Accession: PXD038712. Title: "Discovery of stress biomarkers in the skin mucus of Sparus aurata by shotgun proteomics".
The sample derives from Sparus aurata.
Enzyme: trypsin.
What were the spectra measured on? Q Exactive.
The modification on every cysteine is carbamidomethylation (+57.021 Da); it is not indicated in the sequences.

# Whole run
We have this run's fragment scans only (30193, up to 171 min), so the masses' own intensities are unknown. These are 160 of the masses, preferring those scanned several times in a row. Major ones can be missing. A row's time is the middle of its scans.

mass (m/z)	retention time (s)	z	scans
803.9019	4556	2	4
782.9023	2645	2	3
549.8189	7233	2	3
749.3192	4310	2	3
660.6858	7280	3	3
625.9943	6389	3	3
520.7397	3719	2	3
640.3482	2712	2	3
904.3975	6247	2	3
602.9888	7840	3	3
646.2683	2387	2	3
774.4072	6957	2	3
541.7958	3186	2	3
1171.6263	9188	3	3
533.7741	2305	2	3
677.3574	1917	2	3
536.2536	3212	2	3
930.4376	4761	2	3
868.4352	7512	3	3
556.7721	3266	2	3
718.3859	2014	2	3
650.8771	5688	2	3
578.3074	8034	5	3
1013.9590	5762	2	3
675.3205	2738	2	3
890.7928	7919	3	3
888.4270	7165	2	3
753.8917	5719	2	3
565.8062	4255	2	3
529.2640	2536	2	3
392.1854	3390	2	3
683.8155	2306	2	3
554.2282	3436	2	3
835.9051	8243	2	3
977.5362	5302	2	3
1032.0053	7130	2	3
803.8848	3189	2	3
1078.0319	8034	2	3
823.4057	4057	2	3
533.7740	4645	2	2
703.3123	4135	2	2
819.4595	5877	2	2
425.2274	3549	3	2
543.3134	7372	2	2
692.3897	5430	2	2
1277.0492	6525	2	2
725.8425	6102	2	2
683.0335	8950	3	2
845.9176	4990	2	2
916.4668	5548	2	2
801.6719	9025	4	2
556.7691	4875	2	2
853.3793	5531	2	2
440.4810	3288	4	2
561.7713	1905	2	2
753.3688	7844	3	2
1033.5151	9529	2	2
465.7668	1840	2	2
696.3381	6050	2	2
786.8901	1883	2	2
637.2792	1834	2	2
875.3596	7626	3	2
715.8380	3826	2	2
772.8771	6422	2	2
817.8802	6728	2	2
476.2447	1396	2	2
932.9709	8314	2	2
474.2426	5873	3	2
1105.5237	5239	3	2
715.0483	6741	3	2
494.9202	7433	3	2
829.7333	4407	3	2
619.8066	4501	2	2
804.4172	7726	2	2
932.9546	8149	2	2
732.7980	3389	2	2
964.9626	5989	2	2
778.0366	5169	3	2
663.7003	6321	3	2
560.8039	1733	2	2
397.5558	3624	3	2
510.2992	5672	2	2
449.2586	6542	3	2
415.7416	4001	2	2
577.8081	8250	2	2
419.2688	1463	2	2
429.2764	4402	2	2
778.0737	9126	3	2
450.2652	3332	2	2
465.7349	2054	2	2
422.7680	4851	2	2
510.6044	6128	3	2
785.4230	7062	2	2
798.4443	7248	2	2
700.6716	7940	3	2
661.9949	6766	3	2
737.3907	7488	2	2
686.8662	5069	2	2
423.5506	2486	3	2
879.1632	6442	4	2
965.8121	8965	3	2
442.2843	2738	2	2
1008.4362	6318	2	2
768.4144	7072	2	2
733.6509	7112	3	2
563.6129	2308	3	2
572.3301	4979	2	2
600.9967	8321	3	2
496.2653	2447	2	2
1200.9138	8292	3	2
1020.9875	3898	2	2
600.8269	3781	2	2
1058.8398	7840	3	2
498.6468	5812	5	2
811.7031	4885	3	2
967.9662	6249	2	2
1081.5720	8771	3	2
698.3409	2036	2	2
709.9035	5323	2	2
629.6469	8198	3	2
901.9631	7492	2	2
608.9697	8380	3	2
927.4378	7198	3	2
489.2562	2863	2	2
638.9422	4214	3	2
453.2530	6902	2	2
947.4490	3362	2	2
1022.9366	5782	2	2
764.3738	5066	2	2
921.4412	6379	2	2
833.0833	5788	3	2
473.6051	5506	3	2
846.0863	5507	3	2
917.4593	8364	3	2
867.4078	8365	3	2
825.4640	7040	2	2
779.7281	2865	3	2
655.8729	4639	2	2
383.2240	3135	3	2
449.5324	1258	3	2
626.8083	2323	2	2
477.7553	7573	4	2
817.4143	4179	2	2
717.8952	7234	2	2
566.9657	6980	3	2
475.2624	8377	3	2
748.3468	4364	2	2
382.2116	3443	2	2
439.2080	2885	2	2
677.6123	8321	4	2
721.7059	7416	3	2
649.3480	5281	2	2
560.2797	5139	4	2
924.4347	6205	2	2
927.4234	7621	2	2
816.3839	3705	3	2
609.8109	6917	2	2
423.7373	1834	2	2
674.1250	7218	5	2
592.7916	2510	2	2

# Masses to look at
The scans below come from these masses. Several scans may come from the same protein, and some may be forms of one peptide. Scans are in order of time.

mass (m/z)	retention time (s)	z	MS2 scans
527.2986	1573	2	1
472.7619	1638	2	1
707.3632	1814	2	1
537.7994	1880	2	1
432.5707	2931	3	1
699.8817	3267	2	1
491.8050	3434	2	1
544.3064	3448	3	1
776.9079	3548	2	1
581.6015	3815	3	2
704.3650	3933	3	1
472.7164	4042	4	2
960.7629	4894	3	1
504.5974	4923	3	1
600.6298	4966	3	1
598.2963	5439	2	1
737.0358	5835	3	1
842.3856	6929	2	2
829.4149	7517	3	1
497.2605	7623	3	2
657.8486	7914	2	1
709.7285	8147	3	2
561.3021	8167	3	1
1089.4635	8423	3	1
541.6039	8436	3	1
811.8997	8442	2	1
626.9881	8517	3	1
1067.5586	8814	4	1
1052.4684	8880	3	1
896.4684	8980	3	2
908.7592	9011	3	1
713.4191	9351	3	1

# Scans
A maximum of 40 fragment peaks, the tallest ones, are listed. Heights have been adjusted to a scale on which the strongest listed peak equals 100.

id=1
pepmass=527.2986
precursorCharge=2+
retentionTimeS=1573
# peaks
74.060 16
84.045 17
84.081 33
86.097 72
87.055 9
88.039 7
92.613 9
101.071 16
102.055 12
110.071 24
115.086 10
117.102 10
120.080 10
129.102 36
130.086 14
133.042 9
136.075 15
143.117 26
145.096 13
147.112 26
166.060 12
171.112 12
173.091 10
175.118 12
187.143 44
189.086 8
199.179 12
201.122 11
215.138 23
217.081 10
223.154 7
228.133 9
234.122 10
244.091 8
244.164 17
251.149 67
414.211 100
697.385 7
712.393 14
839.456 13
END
Likeliest peptide: TLAASPAPTPK
Probability: 90%
Other candidates: none in contention
From: Eukaryotic translation initiation factor 4 gamma 3 (EIF4G3, A0A671YG19)
Identified fragments:
86.10 → Imm-L/I
187.14 → a2
129.10 → y1-H2O
84.08 → Imm-K-NH3
147.11 → y1
215.14 → b2
244.16 → y2
74.06 → a1
130.09 → y1-NH3
839.46 → y9
697.39 → y7

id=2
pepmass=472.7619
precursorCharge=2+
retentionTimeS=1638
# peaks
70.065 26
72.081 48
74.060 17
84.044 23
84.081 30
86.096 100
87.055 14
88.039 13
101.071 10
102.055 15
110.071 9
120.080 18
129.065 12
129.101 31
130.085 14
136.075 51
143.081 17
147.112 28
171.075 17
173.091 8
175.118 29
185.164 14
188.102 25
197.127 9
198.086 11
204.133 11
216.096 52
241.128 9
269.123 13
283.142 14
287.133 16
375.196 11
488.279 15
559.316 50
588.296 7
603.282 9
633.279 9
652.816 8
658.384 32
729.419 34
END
Likeliest peptide: NTAVAIAER
Probability: 99%
Other candidates: none in contention
From: Nuclear pore complex protein Nup93 (NUP93, A0A671V5B0)
Identified fragments:
86.10 → Imm-L/I
216.10 → b2
559.32 → y5
72.08 → Imm-V
729.42 → y7
658.38 → y6
175.12 → y1
188.10 → a2
84.04 → Imm-E-H2O
74.06 → Imm-T
287.13 → b3
102.06 → Imm-E
488.28 → y4
87.06 → a1
269.12 → b3-H2O
375.20 → y3
198.09 → b2-H2O
173.09 → int(TA)

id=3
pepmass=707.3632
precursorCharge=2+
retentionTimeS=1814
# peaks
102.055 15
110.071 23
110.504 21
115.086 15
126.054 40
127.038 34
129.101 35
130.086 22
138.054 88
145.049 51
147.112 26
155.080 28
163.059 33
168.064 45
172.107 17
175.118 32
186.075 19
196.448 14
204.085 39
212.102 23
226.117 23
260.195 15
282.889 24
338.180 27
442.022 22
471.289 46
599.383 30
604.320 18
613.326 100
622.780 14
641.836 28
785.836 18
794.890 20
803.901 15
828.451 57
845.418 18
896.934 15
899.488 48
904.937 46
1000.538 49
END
Likeliest peptide: MGPGATAGGDKPNLK
Probability: 99%
Other candidates: none in contention
From: Ras-related protein Rab-1A-like (rab1ba, A0A671XS07)
Identified fragments:
613.33 → y13++
828.45 → y8
1000.54 → y10
899.49 → y9
471.29 → y4
129.10 → y1-H2O
599.38 → y5
641.84 → y14++
147.11 → y1
212.10 → int(GPG)
226.12 → int(PGA)
130.09 → y1-NH3
604.32 → y13-H2O++
260.20 → y2

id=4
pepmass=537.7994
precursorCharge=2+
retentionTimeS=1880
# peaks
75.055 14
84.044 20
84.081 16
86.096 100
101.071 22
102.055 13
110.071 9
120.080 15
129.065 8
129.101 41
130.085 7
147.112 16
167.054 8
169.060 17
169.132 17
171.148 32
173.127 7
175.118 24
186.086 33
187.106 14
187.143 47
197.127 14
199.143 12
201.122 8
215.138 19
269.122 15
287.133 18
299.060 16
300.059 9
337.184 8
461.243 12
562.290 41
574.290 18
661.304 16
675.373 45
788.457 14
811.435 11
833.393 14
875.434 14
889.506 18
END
Likeliest peptide: QGITGIMNIK
Probability: 75%
Other candidates: QGTIGIMNIK, probability 10%
From: Low density lipoprotein receptor-related protein 2b (lrp2b, A0A671UMM6), if the peptide is right
Identified fragments for the first candidate:
86.10 → Imm-L/I
675.37 → y6
129.10 → y1-H2O
186.09 → b2
101.07 → a1
84.04 → Imm-Q-NH3
889.51 → y8
169.06 → b2-NH3
84.08 → Imm-K-NH3
147.11 → y1
130.09 → y1-NH3

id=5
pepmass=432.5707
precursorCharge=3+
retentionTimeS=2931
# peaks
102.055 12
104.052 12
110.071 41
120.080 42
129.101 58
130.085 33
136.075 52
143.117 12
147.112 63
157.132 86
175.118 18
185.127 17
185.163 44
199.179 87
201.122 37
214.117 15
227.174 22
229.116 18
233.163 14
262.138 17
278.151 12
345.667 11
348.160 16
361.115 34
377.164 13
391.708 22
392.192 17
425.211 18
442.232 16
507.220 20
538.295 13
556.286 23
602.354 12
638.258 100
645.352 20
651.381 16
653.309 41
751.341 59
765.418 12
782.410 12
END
Likeliest peptide: ALDLTHAQEAVK
Probability: 90%
Other candidates: none in contention
From: Protein archease (ZBTB8OS, A0A671XGJ0)
Identified fragments:
157.13 → a2
147.11 → y1
129.10 → y1-H2O
110.07 → Imm-H
130.09 → y1-NH3
556.29 → y10++
391.71 → y7++
645.35 → y6
185.13 → b2
442.23 → y8++
782.41 → y7
102.06 → Imm-E
Likely also present: ILMDNMK (2+, m/z 432.72): b2 227.17, y2 278.15, y3 392.19, y4 507.22, y5 638.26, y6 751.34

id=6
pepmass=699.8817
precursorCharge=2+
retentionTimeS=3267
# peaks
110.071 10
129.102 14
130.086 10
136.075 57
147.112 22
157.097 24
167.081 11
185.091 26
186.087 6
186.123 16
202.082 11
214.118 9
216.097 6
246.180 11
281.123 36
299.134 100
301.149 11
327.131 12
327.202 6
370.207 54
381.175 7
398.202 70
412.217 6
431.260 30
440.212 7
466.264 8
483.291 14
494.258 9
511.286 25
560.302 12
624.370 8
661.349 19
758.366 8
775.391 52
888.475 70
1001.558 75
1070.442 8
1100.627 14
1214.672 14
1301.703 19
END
Likeliest peptide: PSNVLINTEGQVK
Probability: 99%
Other candidates: none in contention
From: mitogen-activated protein kinase kinase (MAP2K6, A0A671YP90)
Identified fragments:
299.13 → b3
1001.56 → y9
398.20 → b4
888.48 → y8
370.21 → a4
775.39 → y7
281.12 → b3-H2O
431.26 → y4
185.09 → b2
511.29 → b5
157.10 → a2
147.11 → y1
661.35 → y6
1301.70 → y12
186.12 → int(NV-CO)
129.10 → y1-H2O
483.29 → a5
1100.63 → y10
1214.67 → y11
560.30 → y5
202.08 → int(SN)
246.18 → y2
167.08 → b2-H2O
301.15 → int(SNV)
130.09 → y1-NH3
214.12 → int(NV)
494.26 → b5-NH3
624.37 → b6
758.37 → y7-NH3
381.18 → b4-NH3
327.20 → int(NVL)
216.10 → int(NT)
186.09 → int(GQ)

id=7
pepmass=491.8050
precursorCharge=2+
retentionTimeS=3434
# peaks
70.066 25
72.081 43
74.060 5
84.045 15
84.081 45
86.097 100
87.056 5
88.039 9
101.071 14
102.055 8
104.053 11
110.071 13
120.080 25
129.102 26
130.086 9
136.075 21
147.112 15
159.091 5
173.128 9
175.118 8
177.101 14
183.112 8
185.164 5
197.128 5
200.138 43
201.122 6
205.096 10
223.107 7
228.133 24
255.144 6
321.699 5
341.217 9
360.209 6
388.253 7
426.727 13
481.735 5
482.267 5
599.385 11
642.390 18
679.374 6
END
Likeliest peptide: LNIPERIK
Probability: 85%
Other candidates: none in contention
From: OXA1L mitochondrial inner membrane protein (OXA1L, A0A671UZF3)
Identified fragments:
86.10 → Imm-L/I
84.08 → Imm-K-NH3
200.14 → a2
129.10 → y1-H2O
70.07 → Imm-P
228.13 → b2
642.39 → y5
147.11 → y1
84.05 → Imm-E-H2O
341.22 → b3
130.09 → y1-NH3
102.06 → Imm-E
321.70 → y5++
87.06 → Imm-N

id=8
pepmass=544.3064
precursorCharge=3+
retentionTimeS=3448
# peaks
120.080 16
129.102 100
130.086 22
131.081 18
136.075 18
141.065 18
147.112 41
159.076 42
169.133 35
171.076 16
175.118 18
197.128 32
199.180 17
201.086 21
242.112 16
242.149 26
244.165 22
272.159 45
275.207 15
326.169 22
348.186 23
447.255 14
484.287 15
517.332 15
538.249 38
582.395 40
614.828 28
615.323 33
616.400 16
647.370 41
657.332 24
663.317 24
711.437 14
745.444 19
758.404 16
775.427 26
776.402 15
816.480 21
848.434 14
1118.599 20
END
Likeliest peptide: TGLIQGSGTAEVELKK
Probability: 99%
Other candidates: none in contention
From: Pyruvate kinase (PKM, A0A671VT28)
Identified fragments:
129.10 → y1-H2O
272.16 → b3
159.08 → b2
147.11 → y1
615.32 → y12-NH3++
614.83 → y12-H2O++
244.17 → a3
130.09 → y1-NH3
816.48 → y7
1118.60 → y11
745.44 → y6
131.08 → a2
141.07 → b2-H2O
616.40 → y5
275.21 → y2
517.33 → y4

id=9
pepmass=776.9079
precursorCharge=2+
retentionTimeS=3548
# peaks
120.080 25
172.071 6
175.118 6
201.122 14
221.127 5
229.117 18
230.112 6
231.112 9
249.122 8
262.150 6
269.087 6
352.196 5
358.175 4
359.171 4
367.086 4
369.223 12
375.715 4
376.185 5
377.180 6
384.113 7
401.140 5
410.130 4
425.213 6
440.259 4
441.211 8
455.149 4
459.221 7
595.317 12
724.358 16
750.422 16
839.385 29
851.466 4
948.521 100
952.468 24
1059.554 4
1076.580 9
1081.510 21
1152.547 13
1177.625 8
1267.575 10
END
Likeliest peptide: EVFTQPTPAAAAPPR
Probability: 99%
Other candidates: none in contention
From: mitogen-activated protein kinase kinase (MAP2K6, A0A671YP90)
Identified fragments:
948.52 → y10
120.08 → Imm-F
229.12 → b2
750.42 → y8
201.12 → a2
369.22 → y3
231.11 → int(FT-H2O)
1076.58 → y11
1177.63 → y12
249.12 → int(FT)
459.22 → b4-H2O
230.11 → int(TQ)
175.12 → y1
377.18 → int(FTQ)
376.19 → b3
352.20 → y3-NH3
221.13 → int(FT-CO)
358.18 → b3-H2O
1059.55 → y11-NH3
359.17 → int(FTQ-H2O)
851.47 → y9
440.26 → y4
375.72 → y8++
Likely also present: NGNDAEIDEGLYSR (2+, m/z 776.85): b2 172.07, y2 262.15, b4 401.14, y3 425.21, y5 595.32, y6 724.36, y7 839.39, y8 952.47, y9 1081.51, y10 1152.55, y11 1267.58

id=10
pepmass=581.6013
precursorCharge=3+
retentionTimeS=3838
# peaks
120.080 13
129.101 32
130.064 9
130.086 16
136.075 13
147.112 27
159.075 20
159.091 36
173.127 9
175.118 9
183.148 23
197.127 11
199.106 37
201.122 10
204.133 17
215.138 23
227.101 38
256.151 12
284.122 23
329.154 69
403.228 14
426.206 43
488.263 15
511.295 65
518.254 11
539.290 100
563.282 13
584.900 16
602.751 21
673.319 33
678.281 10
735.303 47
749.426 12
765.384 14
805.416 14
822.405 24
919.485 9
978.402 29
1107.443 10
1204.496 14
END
Likeliest peptide: RGDPIPEGWGCDAQGK
Probability: 99%
Other candidates: none in contention
From: Uncharacterized oxidoreductase YjmC-like (LOC115587339, A0A671UD72)
Identified fragments:
539.29 → b5
329.15 → b3
511.30 → a5
735.30 → y7
426.21 → b4
227.10 → int(PE)
199.11 → int(PE-CO)
159.09 → Imm-W
129.10 → y1-H2O
978.40 → y9
147.11 → y1
822.41 → b8
284.12 → int(PEG)
602.75 → y11++
204.13 → y2
130.09 → y1-NH3
765.38 → b7
1204.50 → y11
403.23 → y4
518.25 → y5
678.28 → y6
1107.44 → y10

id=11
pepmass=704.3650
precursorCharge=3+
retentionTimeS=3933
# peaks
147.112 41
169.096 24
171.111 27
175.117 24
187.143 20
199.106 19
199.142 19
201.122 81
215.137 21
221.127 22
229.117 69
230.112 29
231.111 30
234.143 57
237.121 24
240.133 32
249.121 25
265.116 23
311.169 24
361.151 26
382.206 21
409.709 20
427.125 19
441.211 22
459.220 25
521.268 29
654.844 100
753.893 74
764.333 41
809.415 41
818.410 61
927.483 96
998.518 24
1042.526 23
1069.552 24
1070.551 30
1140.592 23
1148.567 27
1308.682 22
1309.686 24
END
Relative to scan 9, this peptide measures about 558.27 Da heavier. Shared peaks include that scan's b2. Moved by the same mass, divided by the ion's charge: scan 9's y3 to 927.48 (y8 here), y4 to 998.52 (y9 here), y8 to 1308.68 (y13 here), y8++ to 654.84 (y13++ here).
Likeliest peptide: EVFTQPTPAAAAPPRDLDSK
Probability: 90%
Other candidates: none in contention
From: mitogen-activated protein kinase kinase (MAP2K6, A0A671YP90)
Identified fragments:
654.84 → y13++
927.48 → y8
201.12 → a2
753.89 → y15++
229.12 → b2
234.14 → y2
147.11 → y1
809.42 → y16-NH3++
240.13 → int(PAA)
1070.55 → y10 iso1
231.11 → int(FT-H2O)
230.11 → int(TQ)
171.11 → int(PT-CO)
249.12 → int(FT)
459.22 → b4-H2O
998.52 → y9
1309.69 → y13 iso1
169.10 → int(PA)
311.17 → int(PAAA)
1069.55 → y10
1140.59 → y11
221.13 → int(FT-CO)
1308.68 → y13
382.21 → int(PAAAA)
199.11 → int(PT)

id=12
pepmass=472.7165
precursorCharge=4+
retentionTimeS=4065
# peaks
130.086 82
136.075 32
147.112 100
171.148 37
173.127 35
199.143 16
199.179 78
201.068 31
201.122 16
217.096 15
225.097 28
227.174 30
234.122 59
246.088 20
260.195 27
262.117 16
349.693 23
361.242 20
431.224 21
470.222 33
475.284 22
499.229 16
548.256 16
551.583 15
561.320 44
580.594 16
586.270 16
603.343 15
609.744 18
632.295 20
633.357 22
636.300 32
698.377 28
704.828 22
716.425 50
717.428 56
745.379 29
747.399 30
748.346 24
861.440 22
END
Likeliest peptide: MNFSHGSHEYHAETIK
Probability: 99%
Other candidates: none in contention
From: Pyruvate kinase (PKM, A0A671VT28)
Identified fragments:
147.11 → y1
130.09 → y1-NH3
234.12 → int(NF-CO)
561.32 → y5
470.22 → y12+++
636.30 → y11++
136.08 → Imm-Y
698.38 → y6
225.10 → int(SH)
260.20 → y2
748.35 → y13++
349.69 → y6++
861.44 → y7
704.83 → y12++
431.22 → y7++
246.09 → b2
361.24 → y3
548.26 → y14+++
499.23 → y13+++
262.12 → int(NF)
586.27 → y15+++

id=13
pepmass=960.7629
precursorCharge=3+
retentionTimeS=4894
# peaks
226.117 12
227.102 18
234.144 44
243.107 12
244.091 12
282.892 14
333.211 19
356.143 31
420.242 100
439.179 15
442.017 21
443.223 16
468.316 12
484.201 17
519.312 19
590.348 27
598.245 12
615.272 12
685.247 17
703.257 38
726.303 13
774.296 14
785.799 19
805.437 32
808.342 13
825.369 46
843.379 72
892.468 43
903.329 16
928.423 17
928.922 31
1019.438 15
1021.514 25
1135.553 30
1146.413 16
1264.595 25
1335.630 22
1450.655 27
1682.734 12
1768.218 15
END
Likeliest peptide: EVGDTQNVPEETMDAENESSQAVSVSK
Probability: 99%
Other candidates: none in contention
From: Scaffold attachment factor B (safb, A0A671VNI5)
Identified fragments:
420.24 → y4
843.38 → b8
825.37 → b8-H2O
234.14 → y2
892.47 → y9
703.26 → int(PEETMD)
805.44 → y8
356.14 → int(PEE)
1135.55 → y11
590.35 → y6
1450.66 → y14
1021.51 → y10
1264.60 → y12
1335.63 → y13
333.21 → y3
519.31 → y5
227.10 → int(PE)
484.20 → b5-H2O
443.22 → int(TQNV)
1019.44 → y19++
726.30 → b7-H2O
244.09 → int(EN)
1682.73 → y16
243.11 → int(QN)

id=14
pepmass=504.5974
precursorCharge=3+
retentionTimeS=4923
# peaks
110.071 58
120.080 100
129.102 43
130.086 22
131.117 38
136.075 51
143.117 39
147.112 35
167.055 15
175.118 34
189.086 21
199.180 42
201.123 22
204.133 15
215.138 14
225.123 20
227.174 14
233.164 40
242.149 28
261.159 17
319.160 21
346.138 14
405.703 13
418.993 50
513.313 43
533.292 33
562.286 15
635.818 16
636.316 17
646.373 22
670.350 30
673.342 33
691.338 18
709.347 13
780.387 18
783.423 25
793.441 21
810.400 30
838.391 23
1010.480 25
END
Likeliest peptide: LQFIAEHCPQLR
Probability: 99%
Other candidates: none in contention
From: COP9 signalosome complex subunit 1 (GPS1, A0A671VGP9)
Identified fragments:
120.08 → Imm-F
110.07 → Imm-H
513.31 → y4
175.12 → y1
673.34 → y5
810.40 → y6
242.15 → b2
1010.48 → y8
225.12 → b2-NH3
691.34 → y11-NH3++
636.32 → y10++ iso1
635.82 → y10++
562.29 → y9++
405.70 → y6++

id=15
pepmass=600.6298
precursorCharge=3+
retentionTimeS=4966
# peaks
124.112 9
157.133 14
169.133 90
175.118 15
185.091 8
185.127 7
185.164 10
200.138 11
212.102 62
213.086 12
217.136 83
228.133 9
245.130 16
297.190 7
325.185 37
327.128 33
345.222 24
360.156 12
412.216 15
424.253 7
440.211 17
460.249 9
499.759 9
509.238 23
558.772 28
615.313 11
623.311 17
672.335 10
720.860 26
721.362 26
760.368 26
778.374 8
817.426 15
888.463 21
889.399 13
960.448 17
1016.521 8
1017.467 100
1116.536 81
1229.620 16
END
Likeliest peptide: IMDPNIVGAEHYDVAR
Probability: 99%
Other candidates: none in contention
From: ATP synthase subunit beta (ATP5F1B, A0A671YXY2)
Identified fragments:
1017.47 → y9
217.14 → a2
1116.54 → y10
212.10 → int(PN)
325.19 → int(PNI)
327.13 → int(DPN)
558.77 → y10++
760.37 → y6
721.36 → y13++ iso1
720.86 → y13++
345.22 → y3
509.24 → y9++
623.31 → y5
440.21 → int(DPNI)
960.45 → y8
245.13 → b2
1229.62 → y11
175.12 → y1
213.09 → int(DP)
360.16 → b3
615.31 → y11++
200.14 → int(NI-CO)
672.34 → y12++
460.25 → y4
228.13 → int(NI)
185.09 → int(DP-CO)
778.37 → y14++
424.25 → int(PNIV)

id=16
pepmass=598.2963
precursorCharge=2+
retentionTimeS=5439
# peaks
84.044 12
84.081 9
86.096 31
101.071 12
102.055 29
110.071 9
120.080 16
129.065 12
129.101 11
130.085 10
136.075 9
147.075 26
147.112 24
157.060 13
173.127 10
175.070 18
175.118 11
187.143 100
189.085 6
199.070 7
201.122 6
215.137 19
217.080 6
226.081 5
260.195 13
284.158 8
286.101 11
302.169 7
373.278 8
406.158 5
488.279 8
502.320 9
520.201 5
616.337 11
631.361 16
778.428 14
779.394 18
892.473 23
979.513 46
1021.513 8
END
Likeliest peptide: SSENFEELLK
Probability: 99%
Other candidates: none in contention
From: Cellular retinoic acid-binding protein 1 (CRABP2, A0A671WJ75)
Identified fragments:
86.10 → Imm-L/I
102.06 → Imm-E
147.08 → a2
147.11 → y1
892.47 → y7
175.07 → b2
120.08 → Imm-F
631.36 → y5
778.43 → y6
260.20 → y2
157.06 → b2-H2O
84.04 → Imm-E-H2O
286.10 → b3-H2O
129.10 → y1-H2O
130.09 → y1-NH3
502.32 → y4
84.08 → Imm-K-NH3
1021.51 → y8
373.28 → y3
520.20 → int(ENFE)
406.16 → int(FEE)
Likely also present: TISLYQAIER (2+, m/z 597.33): y1 175.12, b2 215.14, b3 302.17, y4 488.28, y5 616.34, y6 779.39, y8 979.51

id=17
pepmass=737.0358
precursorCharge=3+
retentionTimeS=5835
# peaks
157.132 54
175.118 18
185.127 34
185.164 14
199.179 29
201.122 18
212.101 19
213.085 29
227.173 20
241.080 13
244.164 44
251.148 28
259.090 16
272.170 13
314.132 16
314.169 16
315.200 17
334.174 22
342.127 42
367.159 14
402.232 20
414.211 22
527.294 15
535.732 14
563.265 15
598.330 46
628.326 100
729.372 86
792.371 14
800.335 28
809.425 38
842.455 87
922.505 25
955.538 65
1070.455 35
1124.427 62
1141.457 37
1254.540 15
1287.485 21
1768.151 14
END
Likeliest peptide: AIEEEGGNPDEIILTPESAPK
Probability: 99%
Other candidates: none in contention
From: Scaffold attachment factor B (safb, A0A671VNI5)
Identified fragments:
628.33 → y6
842.46 → y8
729.37 → y7
955.54 → y9
1124.43 → b11-NH3
157.13 → a2
244.16 → y2
342.13 → int(PDE)
1141.46 → b11
185.13 → b2
199.18 → int(II-CO)
213.09 → int(PD)
800.34 → b8
227.17 → int(II)
402.23 → y4
212.10 → int(NP)
315.20 → y3
259.09 → int(EE)
314.13 → int(PES)
314.17 → b3
1254.54 → b12
241.08 → int(EE-H2O)

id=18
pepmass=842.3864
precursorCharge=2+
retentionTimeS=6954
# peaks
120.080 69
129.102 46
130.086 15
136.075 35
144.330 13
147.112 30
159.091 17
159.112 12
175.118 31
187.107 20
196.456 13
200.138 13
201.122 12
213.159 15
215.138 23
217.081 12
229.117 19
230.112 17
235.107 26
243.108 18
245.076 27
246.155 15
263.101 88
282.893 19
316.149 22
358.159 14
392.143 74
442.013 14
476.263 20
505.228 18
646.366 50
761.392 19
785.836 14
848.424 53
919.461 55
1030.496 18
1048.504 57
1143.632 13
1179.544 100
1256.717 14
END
Likeliest peptide: FDEIMEASDGIMVAR
Probability: 99%
Other candidates: none in contention
From: Pyruvate kinase (PKM, A0A671VT28)
Identified fragments:
1179.54 → y11
263.10 → b2
392.14 → b3
120.08 → Imm-F
1048.50 → y10
919.46 → y9
848.42 → y8
646.37 → y6
175.12 → y1
245.08 → int(DE)
235.11 → a2
476.26 → y4
761.39 → y7
505.23 → b4
1030.50 → y10-H2O
246.16 → y2
358.16 → int(DEI)
217.08 → int(DE-CO)

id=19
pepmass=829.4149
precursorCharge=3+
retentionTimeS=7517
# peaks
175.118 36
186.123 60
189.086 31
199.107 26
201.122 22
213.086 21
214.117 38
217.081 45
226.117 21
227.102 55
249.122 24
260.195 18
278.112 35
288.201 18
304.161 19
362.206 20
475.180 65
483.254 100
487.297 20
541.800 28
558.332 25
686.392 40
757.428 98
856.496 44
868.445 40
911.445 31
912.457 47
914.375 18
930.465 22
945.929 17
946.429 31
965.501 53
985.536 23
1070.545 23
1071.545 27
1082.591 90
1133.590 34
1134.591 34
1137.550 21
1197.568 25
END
Likeliest peptide: VGPQYQASVPDFDPEVAQAAQLR
Probability: 90%
Other candidates: none in contention
From: REST corepressor 1 (RCOR1, A0A671YNV4)
Identified fragments:
757.43 → y7
1082.59 → y10
475.18 → int(PDFD)
912.46 → b9-H2O
856.50 → y8
686.39 → y6
175.12 → y1
541.80 → y10++
558.33 → y5
985.54 → y9
930.47 → b9
487.30 → y4
288.20 → y2

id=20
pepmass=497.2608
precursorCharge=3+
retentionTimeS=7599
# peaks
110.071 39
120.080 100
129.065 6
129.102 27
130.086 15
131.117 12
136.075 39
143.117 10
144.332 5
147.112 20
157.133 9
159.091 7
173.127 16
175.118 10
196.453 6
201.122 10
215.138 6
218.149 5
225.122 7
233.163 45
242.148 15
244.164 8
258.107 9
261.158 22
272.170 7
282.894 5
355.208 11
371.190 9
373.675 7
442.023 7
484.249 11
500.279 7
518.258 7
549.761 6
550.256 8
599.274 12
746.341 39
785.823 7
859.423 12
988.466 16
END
Likeliest peptide: no confident match

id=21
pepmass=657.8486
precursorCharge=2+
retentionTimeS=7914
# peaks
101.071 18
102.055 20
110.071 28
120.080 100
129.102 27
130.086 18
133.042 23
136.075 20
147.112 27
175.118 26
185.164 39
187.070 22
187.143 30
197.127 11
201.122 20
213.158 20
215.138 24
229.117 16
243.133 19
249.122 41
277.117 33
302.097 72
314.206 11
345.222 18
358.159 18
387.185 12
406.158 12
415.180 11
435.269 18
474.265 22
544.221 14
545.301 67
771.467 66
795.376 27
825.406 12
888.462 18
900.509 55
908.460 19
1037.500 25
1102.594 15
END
Likeliest peptide: ADDLELIAELGR
Probability: 99%
Other candidates: none in contention
From: mitogen-activated protein kinase kinase (MAP2K6, A0A671YP90)
Identified fragments:
302.10 → b3
545.30 → y5
771.47 → y7
900.51 → y8
175.12 → y1
187.07 → b2
474.27 → y4
102.06 → Imm-E
358.16 → int(DLE)
345.22 → y3
544.22 → b5
387.19 → a4
415.18 → b4
Likely also present: FEELNMDLFR (2+, m/z 657.31): b2 277.12, b3 406.16, y3 435.27, y6 795.38, y7 908.46, y8 1037.50

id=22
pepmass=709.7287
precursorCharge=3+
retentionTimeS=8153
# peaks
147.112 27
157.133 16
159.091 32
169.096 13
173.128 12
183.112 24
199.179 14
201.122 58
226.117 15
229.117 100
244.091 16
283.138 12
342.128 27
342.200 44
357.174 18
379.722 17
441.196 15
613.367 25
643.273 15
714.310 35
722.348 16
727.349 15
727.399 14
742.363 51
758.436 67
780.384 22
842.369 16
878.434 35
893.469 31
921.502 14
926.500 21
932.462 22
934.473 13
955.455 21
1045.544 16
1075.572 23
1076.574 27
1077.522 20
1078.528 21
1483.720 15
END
Likeliest peptide: AISLHEELISLYPQSSLVK
Probability: 90%
Other candidates: none in contention
From: Interferon-induced protein with tetratricopeptide repeats 1-like (LOC115590993, A0A671USZ8)
Identified fragments:
758.44 → y7
893.47 → b8
1076.57 → b10-H2O iso1
147.11 → y1
1075.57 → b10-H2O
780.38 → b7
379.72 → y7++
157.13 → a2
921.50 → y8

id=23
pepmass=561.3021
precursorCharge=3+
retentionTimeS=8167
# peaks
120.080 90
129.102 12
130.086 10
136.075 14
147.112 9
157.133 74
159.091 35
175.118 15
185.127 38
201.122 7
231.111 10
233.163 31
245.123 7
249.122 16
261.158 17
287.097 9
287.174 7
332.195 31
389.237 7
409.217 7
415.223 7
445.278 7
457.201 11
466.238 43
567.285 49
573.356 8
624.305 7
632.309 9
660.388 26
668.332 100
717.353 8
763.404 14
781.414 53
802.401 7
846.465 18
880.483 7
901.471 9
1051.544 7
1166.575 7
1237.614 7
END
Likeliest peptide: AIFLADGNVLTTGFSR
Probability: 99%
Other candidates: none in contention
From: Coronin (CORO1C, A0A671X2Y6)
Identified fragments:
668.33 → y6
120.08 → Imm-F
157.13 → a2
781.41 → y7
567.29 → y5
466.24 → y4
185.13 → b2
332.20 → b3
233.16 → int(IF-CO)
261.16 → int(IF)
175.12 → y1
763.40 → y7-H2O
287.10 → int(DGN)
901.47 → b9
409.22 → y3
880.48 → y8
1166.58 → y11
1051.54 → y10
445.28 → b4
1237.61 → y12
245.12 → y2-NH3
802.40 → b8

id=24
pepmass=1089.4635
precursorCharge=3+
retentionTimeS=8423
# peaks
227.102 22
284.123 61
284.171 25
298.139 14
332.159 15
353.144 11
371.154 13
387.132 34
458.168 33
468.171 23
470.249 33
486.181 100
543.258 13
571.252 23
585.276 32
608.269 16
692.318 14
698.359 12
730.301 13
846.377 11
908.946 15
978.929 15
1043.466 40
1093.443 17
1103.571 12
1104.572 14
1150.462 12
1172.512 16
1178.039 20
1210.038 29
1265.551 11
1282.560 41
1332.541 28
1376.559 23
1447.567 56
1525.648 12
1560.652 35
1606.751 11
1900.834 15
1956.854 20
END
Likeliest peptide: unknown

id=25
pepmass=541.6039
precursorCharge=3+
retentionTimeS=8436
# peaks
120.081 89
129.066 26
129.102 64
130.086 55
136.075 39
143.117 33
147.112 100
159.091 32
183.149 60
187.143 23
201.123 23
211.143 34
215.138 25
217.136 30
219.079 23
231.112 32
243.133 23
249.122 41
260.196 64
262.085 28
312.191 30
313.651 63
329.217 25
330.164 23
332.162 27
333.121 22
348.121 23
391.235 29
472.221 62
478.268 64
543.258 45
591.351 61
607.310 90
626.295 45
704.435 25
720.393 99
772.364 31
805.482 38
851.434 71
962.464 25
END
Likeliest peptide: PITCATQMLESMIK
Probability: 99%
Other candidates: none in contention
From: Pyruvate kinase (PKM, A0A671VT28)
Identified fragments:
147.11 → y1
720.39 → y6
607.31 → y5
851.43 → y7
260.20 → y2
478.27 → y4
129.10 → y1-H2O
472.22 → b4
183.15 → a2
130.09 → y1-NH3
543.26 → b5
626.30 → b6-H2O
211.14 → b2
772.36 → b7
312.19 → b3
391.24 → y3
262.09 → int(TC)
332.16 → int(SMI)
962.46 → y8-NH3
215.14 → int(IT)
243.13 → int(LE)
219.08 → int(SM)
187.14 → int(IT-CO)
330.16 → int(LES)
348.12 → int(ESM)
333.12 → int(TCA)

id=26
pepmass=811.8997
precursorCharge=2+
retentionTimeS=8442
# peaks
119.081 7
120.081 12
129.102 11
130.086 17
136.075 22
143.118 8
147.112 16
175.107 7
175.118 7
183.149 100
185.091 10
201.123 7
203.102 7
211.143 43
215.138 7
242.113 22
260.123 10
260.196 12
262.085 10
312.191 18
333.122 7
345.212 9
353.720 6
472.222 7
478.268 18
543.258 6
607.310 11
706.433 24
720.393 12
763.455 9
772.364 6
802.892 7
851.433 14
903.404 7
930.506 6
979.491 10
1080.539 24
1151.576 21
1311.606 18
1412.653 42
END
The same neutral mass as scan 25, in a different charge state and at about the same time. Recurring here: that scan's b5, b7, y1, y2, y4, y5, y6 and y7.
Likeliest peptide: PITCATQMLESMIK
Probability: 99%
Other candidates: none in contention
From: Pyruvate kinase (PKM, A0A671VT28)
Identified fragments:
183.15 → a2
211.14 → b2
1412.65 → y12
1080.54 → y9
1151.58 → y10
478.27 → y4
312.19 → b3
1311.61 → y11
130.09 → y1-NH3
147.11 → y1
851.43 → y7
720.39 → y6
260.20 → y2
607.31 → y5
129.10 → y1-H2O
262.09 → int(TC)
979.49 → y8
802.89 → precursor-H2O++
903.40 → b8
333.12 → int(TCA)
472.22 → b4
215.14 → int(IT)
772.36 → b7
543.26 → b5

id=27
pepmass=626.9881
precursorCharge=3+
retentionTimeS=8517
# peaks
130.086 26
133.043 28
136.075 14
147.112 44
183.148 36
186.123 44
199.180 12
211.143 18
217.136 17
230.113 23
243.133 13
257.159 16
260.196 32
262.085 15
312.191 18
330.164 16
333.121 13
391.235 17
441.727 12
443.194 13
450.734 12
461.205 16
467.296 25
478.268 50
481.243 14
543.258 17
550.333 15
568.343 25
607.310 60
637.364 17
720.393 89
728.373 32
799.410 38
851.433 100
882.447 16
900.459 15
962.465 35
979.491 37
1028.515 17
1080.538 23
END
Against scan 25, this peptide measures about 256.15 Da heavier. Shared peaks include that scan's y1, y2, y3, y4, y5, y6 and y7. Moved by the same mass: scan 25's b2 to 467.30 (b5 here), b3 to 568.34 (b6 here), b4 to 728.37 (b7 here), b5 to 799.41 (b8 here), b7 to 1028.52 (b10 here).
Likeliest peptide: AGKPITCATQMLESMIK
Probability: 99%
Other candidates: none in contention
From: Pyruvate kinase (PKM, A0A671VT28)
Identified fragments:
851.43 → y7
720.39 → y6
607.31 → y5
478.27 → y4
147.11 → y1
186.12 → int(GK)
799.41 → b8
979.49 → y8
183.15 → int(PI-CO)
962.47 → y8-NH3
728.37 → b7
260.20 → y2
133.04 → Imm-C(cam)
130.09 → y1-NH3
467.30 → b5
568.34 → b6
230.11 → int(TQ)
1080.54 → y9
211.14 → int(PI)
312.19 → int(PIT)
543.26 → int(PITCA)
1028.52 → b10
391.24 → y3
330.16 → int(LES)
882.45 → b9-H2O
257.16 → b3
461.21 → int(MLES)
900.46 → b9
550.33 → b6-H2O
262.09 → int(TC)
481.24 → y8-H2O++
333.12 → int(TCA)
243.13 → int(LE)
441.73 → b9-H2O++
450.73 → b9++

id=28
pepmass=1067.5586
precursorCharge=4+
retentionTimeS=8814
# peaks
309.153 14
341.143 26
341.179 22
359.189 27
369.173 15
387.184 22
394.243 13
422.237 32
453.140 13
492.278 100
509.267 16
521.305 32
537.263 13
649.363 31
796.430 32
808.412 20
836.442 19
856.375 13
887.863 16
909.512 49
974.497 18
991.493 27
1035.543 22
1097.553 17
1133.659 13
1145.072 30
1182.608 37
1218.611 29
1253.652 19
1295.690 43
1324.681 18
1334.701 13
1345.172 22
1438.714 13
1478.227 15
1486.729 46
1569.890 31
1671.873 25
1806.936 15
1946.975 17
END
Likeliest peptide: no peptide assigned

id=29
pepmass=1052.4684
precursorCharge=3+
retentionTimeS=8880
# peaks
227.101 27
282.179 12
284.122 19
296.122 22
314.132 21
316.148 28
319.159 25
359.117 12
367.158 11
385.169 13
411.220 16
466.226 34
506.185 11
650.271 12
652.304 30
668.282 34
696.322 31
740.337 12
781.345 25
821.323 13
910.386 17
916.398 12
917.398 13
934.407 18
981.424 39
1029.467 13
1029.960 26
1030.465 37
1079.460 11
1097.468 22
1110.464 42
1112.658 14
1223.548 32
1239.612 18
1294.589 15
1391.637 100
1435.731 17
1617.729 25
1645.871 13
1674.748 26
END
Likeliest peptide: SDLFQDDLYPDTAGPEPALEAEEWFDGK
Probability: 99%
Other candidates: none in contention
From: Coronin (CORO1C, A0A671X2Y6)
Identified fragments:
1391.64 → y12
1110.46 → y9
981.42 → y8
1030.47 → y19++ iso1
466.23 → y4
1223.55 → y10
696.32 → y12++
652.30 → y5
316.15 → b3
227.10 → int(PE)
1674.75 → y15
1029.96 → y19++
319.16 → y3
1617.73 → y14
781.35 → y6
1097.47 → b9
296.12 → int(PDT-H2O)
314.13 → int(PDT)
284.12 → int(GPE)
934.41 → b8
910.39 → y7
411.22 → int(EPAL)
1294.59 → y11
821.32 → b7
385.17 → int(PDTA)
917.40 → b8-H2O iso1
282.18 → int(PAL)
916.40 → b8-H2O
359.12 → int(QDD)
506.19 → int(FQDD)
1079.46 → b9-H2O

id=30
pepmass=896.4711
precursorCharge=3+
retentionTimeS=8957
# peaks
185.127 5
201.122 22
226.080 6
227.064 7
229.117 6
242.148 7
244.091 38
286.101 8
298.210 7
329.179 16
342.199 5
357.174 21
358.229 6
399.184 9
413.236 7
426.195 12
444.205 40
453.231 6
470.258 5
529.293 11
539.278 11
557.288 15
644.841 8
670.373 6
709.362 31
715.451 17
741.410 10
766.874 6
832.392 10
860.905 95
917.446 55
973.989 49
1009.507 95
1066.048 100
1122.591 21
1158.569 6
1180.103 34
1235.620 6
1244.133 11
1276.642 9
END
Likeliest peptide: SLQDIIAILGMDELSEEDRLTVAR
Probability: 99%
Other candidates: none in contention
From: ATP synthase subunit beta (ATP5F1B, A0A671YXY2)
Identified fragments:
1066.05 → y19++
860.91 → y15++
1009.51 → y18++
917.45 → y16++
973.99 → y17++
444.21 → b4
244.09 → int(QD)
1180.10 → y21++
709.36 → y12++
201.12 → b2
357.17 → int(LQD)
1122.59 → y20++
715.45 → y6
329.18 → b3
557.29 → b5
426.20 → b4-H2O
539.28 → b5-H2O
529.29 → a5
1244.13 → y22++
741.41 → b7
832.39 → y14++
644.84 → y11++
242.15 → int(LQ)
298.21 → int(IIA)
413.24 → int(DIIA)
1158.57 → y10-NH3
229.12 → int(DI)
1235.62 → y22-NH3++
766.87 → y13++
670.37 → b6
358.23 → y6++
185.13 → int(IA)
470.26 → int(LQDI)
342.20 → int(DII)

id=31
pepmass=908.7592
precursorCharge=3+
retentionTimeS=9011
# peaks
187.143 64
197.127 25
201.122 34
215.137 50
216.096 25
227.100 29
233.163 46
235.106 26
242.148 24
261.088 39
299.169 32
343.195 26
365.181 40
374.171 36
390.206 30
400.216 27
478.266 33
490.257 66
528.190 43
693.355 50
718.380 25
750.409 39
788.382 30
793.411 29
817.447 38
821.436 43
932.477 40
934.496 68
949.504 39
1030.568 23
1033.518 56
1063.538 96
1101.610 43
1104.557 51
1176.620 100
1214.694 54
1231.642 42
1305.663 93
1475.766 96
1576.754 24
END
Likeliest peptide: DSGLNWTDFLPEGEDVQAFISQQK
Probability: 60%
Other candidates: none in contention
From: Eukaryotic translation initiation factor 4 gamma 3 (EIF4G3, A0A671YG19), if the peptide is right
Identified fragments:
490.26 → y4
821.44 → y7
932.48 → y8-NH3
949.50 → y8
750.41 → y6
788.38 → y14++
1030.57 → y9-H2O
Likely also present: TLQGLEIELQSQLSMK (2+, m/z 909.49): b2 215.14, b3 343.20, y3 365.18, b4 400.22, y4 478.27, y6 693.36, y8 934.50, y9 1063.54, y10 1176.62, y11 1305.66, y13 1475.77

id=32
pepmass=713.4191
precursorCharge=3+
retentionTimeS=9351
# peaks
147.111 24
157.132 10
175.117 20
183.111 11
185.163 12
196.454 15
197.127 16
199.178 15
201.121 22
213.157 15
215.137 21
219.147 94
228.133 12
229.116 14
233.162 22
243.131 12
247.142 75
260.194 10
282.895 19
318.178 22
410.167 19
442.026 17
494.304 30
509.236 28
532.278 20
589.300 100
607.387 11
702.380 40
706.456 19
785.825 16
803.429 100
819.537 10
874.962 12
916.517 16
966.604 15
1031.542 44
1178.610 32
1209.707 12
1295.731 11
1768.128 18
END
Likeliest peptide: FVAIIVEASGGGAFLVLPLHK
Probability: 90%
Other candidates: none in contention
From: Coronin (CORO1C, A0A671X2Y6)
Identified fragments:
219.15 → a2
247.14 → b2
494.30 → y4
147.11 → y1
318.18 → b3
706.46 → y6
966.60 → y8
607.39 → y5
1295.73 → y13
819.54 → y7

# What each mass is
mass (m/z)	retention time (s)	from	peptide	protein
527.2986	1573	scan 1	TLAASPAPTPK	EIF4G3
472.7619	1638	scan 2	NTAVAIAER	NUP93
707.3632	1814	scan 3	MGPGATAGGDKPNLK	rab1ba
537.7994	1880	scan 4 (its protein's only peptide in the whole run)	QGITGIMNIK (uncertain)	lrp2b, if the peptide is right (rests on one peptide)
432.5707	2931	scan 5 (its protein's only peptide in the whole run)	ALDLTHAQEAVK	ZBTB8OS (rests on one peptide)
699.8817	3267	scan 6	PSNVLINTEGQVK	MAP2K6
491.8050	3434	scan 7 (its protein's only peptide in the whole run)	LNIPERIK	OXA1L (rests on one peptide)
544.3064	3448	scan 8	TGLIQGSGTAEVELKK	PKM
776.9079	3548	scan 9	EVFTQPTPAAAAPPR	MAP2K6
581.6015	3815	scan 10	RGDPIPEGWGCDAQGK	Uncharacterized oxidoreductase YjmC-like (A0A671UD72)
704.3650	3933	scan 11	EVFTQPTPAAAAPPRDLDSK	MAP2K6
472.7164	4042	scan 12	MNFSHGSHEYHAETIK	PKM
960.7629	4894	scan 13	EVGDTQNVPEETMDAENESSQAVSVSK	safb
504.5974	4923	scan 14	LQFIAEHCPQLR	GPS1
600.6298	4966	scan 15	IMDPNIVGAEHYDVAR	ATP5F1B
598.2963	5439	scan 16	SSENFEELLK	CRABP2
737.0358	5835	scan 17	AIEEEGGNPDEIILTPESAPK	safb
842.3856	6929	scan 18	FDEIMEASDGIMVAR	PKM
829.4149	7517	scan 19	VGPQYQASVPDFDPEVAQAAQLR	RCOR1
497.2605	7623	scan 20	not assigned	-
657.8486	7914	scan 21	ADDLELIAELGR	MAP2K6
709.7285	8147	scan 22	AISLHEELISLYPQSSLVK	Interferon-induced protein with tetratricopeptide repeats 1-like (A0A671USZ8)
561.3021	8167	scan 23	AIFLADGNVLTTGFSR	CORO1C
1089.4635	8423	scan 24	not assigned	-
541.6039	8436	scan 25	PITCATQMLESMIK	PKM
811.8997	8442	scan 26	PITCATQMLESMIK	PKM
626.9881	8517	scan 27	AGKPITCATQMLESMIK	PKM
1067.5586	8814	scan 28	not assigned	-
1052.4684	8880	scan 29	SDLFQDDLYPDTAGPEPALEAEEWFDGK	CORO1C
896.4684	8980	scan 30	SLQDIIAILGMDELSEEDRLTVAR	ATP5F1B
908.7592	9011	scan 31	DSGLNWTDFLPEGEDVQAFISQQK (uncertain)	EIF4G3, if the peptide is right
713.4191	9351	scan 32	FVAIIVEASGGGAFLVLPLHK	CORO1C

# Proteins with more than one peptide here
- Scans 6, 9, 11 and 21: 4 peptides of mitogen-activated protein kinase kinase (MAP2K6, A0A671YP90). These scans cover residues 19-38, 52-63 and 184-196 of its 336 residues.
- Scans 8, 12, 18, 25, 26 and 27: 5 peptides of Pyruvate kinase (PKM, A0A671VT28). These scans cover residues 96-111, 143-158, 302-316 and 342-358 of its 553 residues.
- Scans 13 and 17: 2 peptides of Scaffold attachment factor B (safb, A0A671VNI5). These scans cover residues 52-72 and 274-300 of its 837 residues.
- Scans 15 and 30: 2 peptides of ATP synthase subunit beta (ATP5F1B, A0A671YXY2). These scans cover residues 420-435 and 446-469 of its 541 residues.
- Scans 23, 29 and 32: 3 peptides of Coronin (CORO1C, A0A671X2Y6). These scans cover residues 746-766, 925-940 and 1055-1082 of its 1174 residues.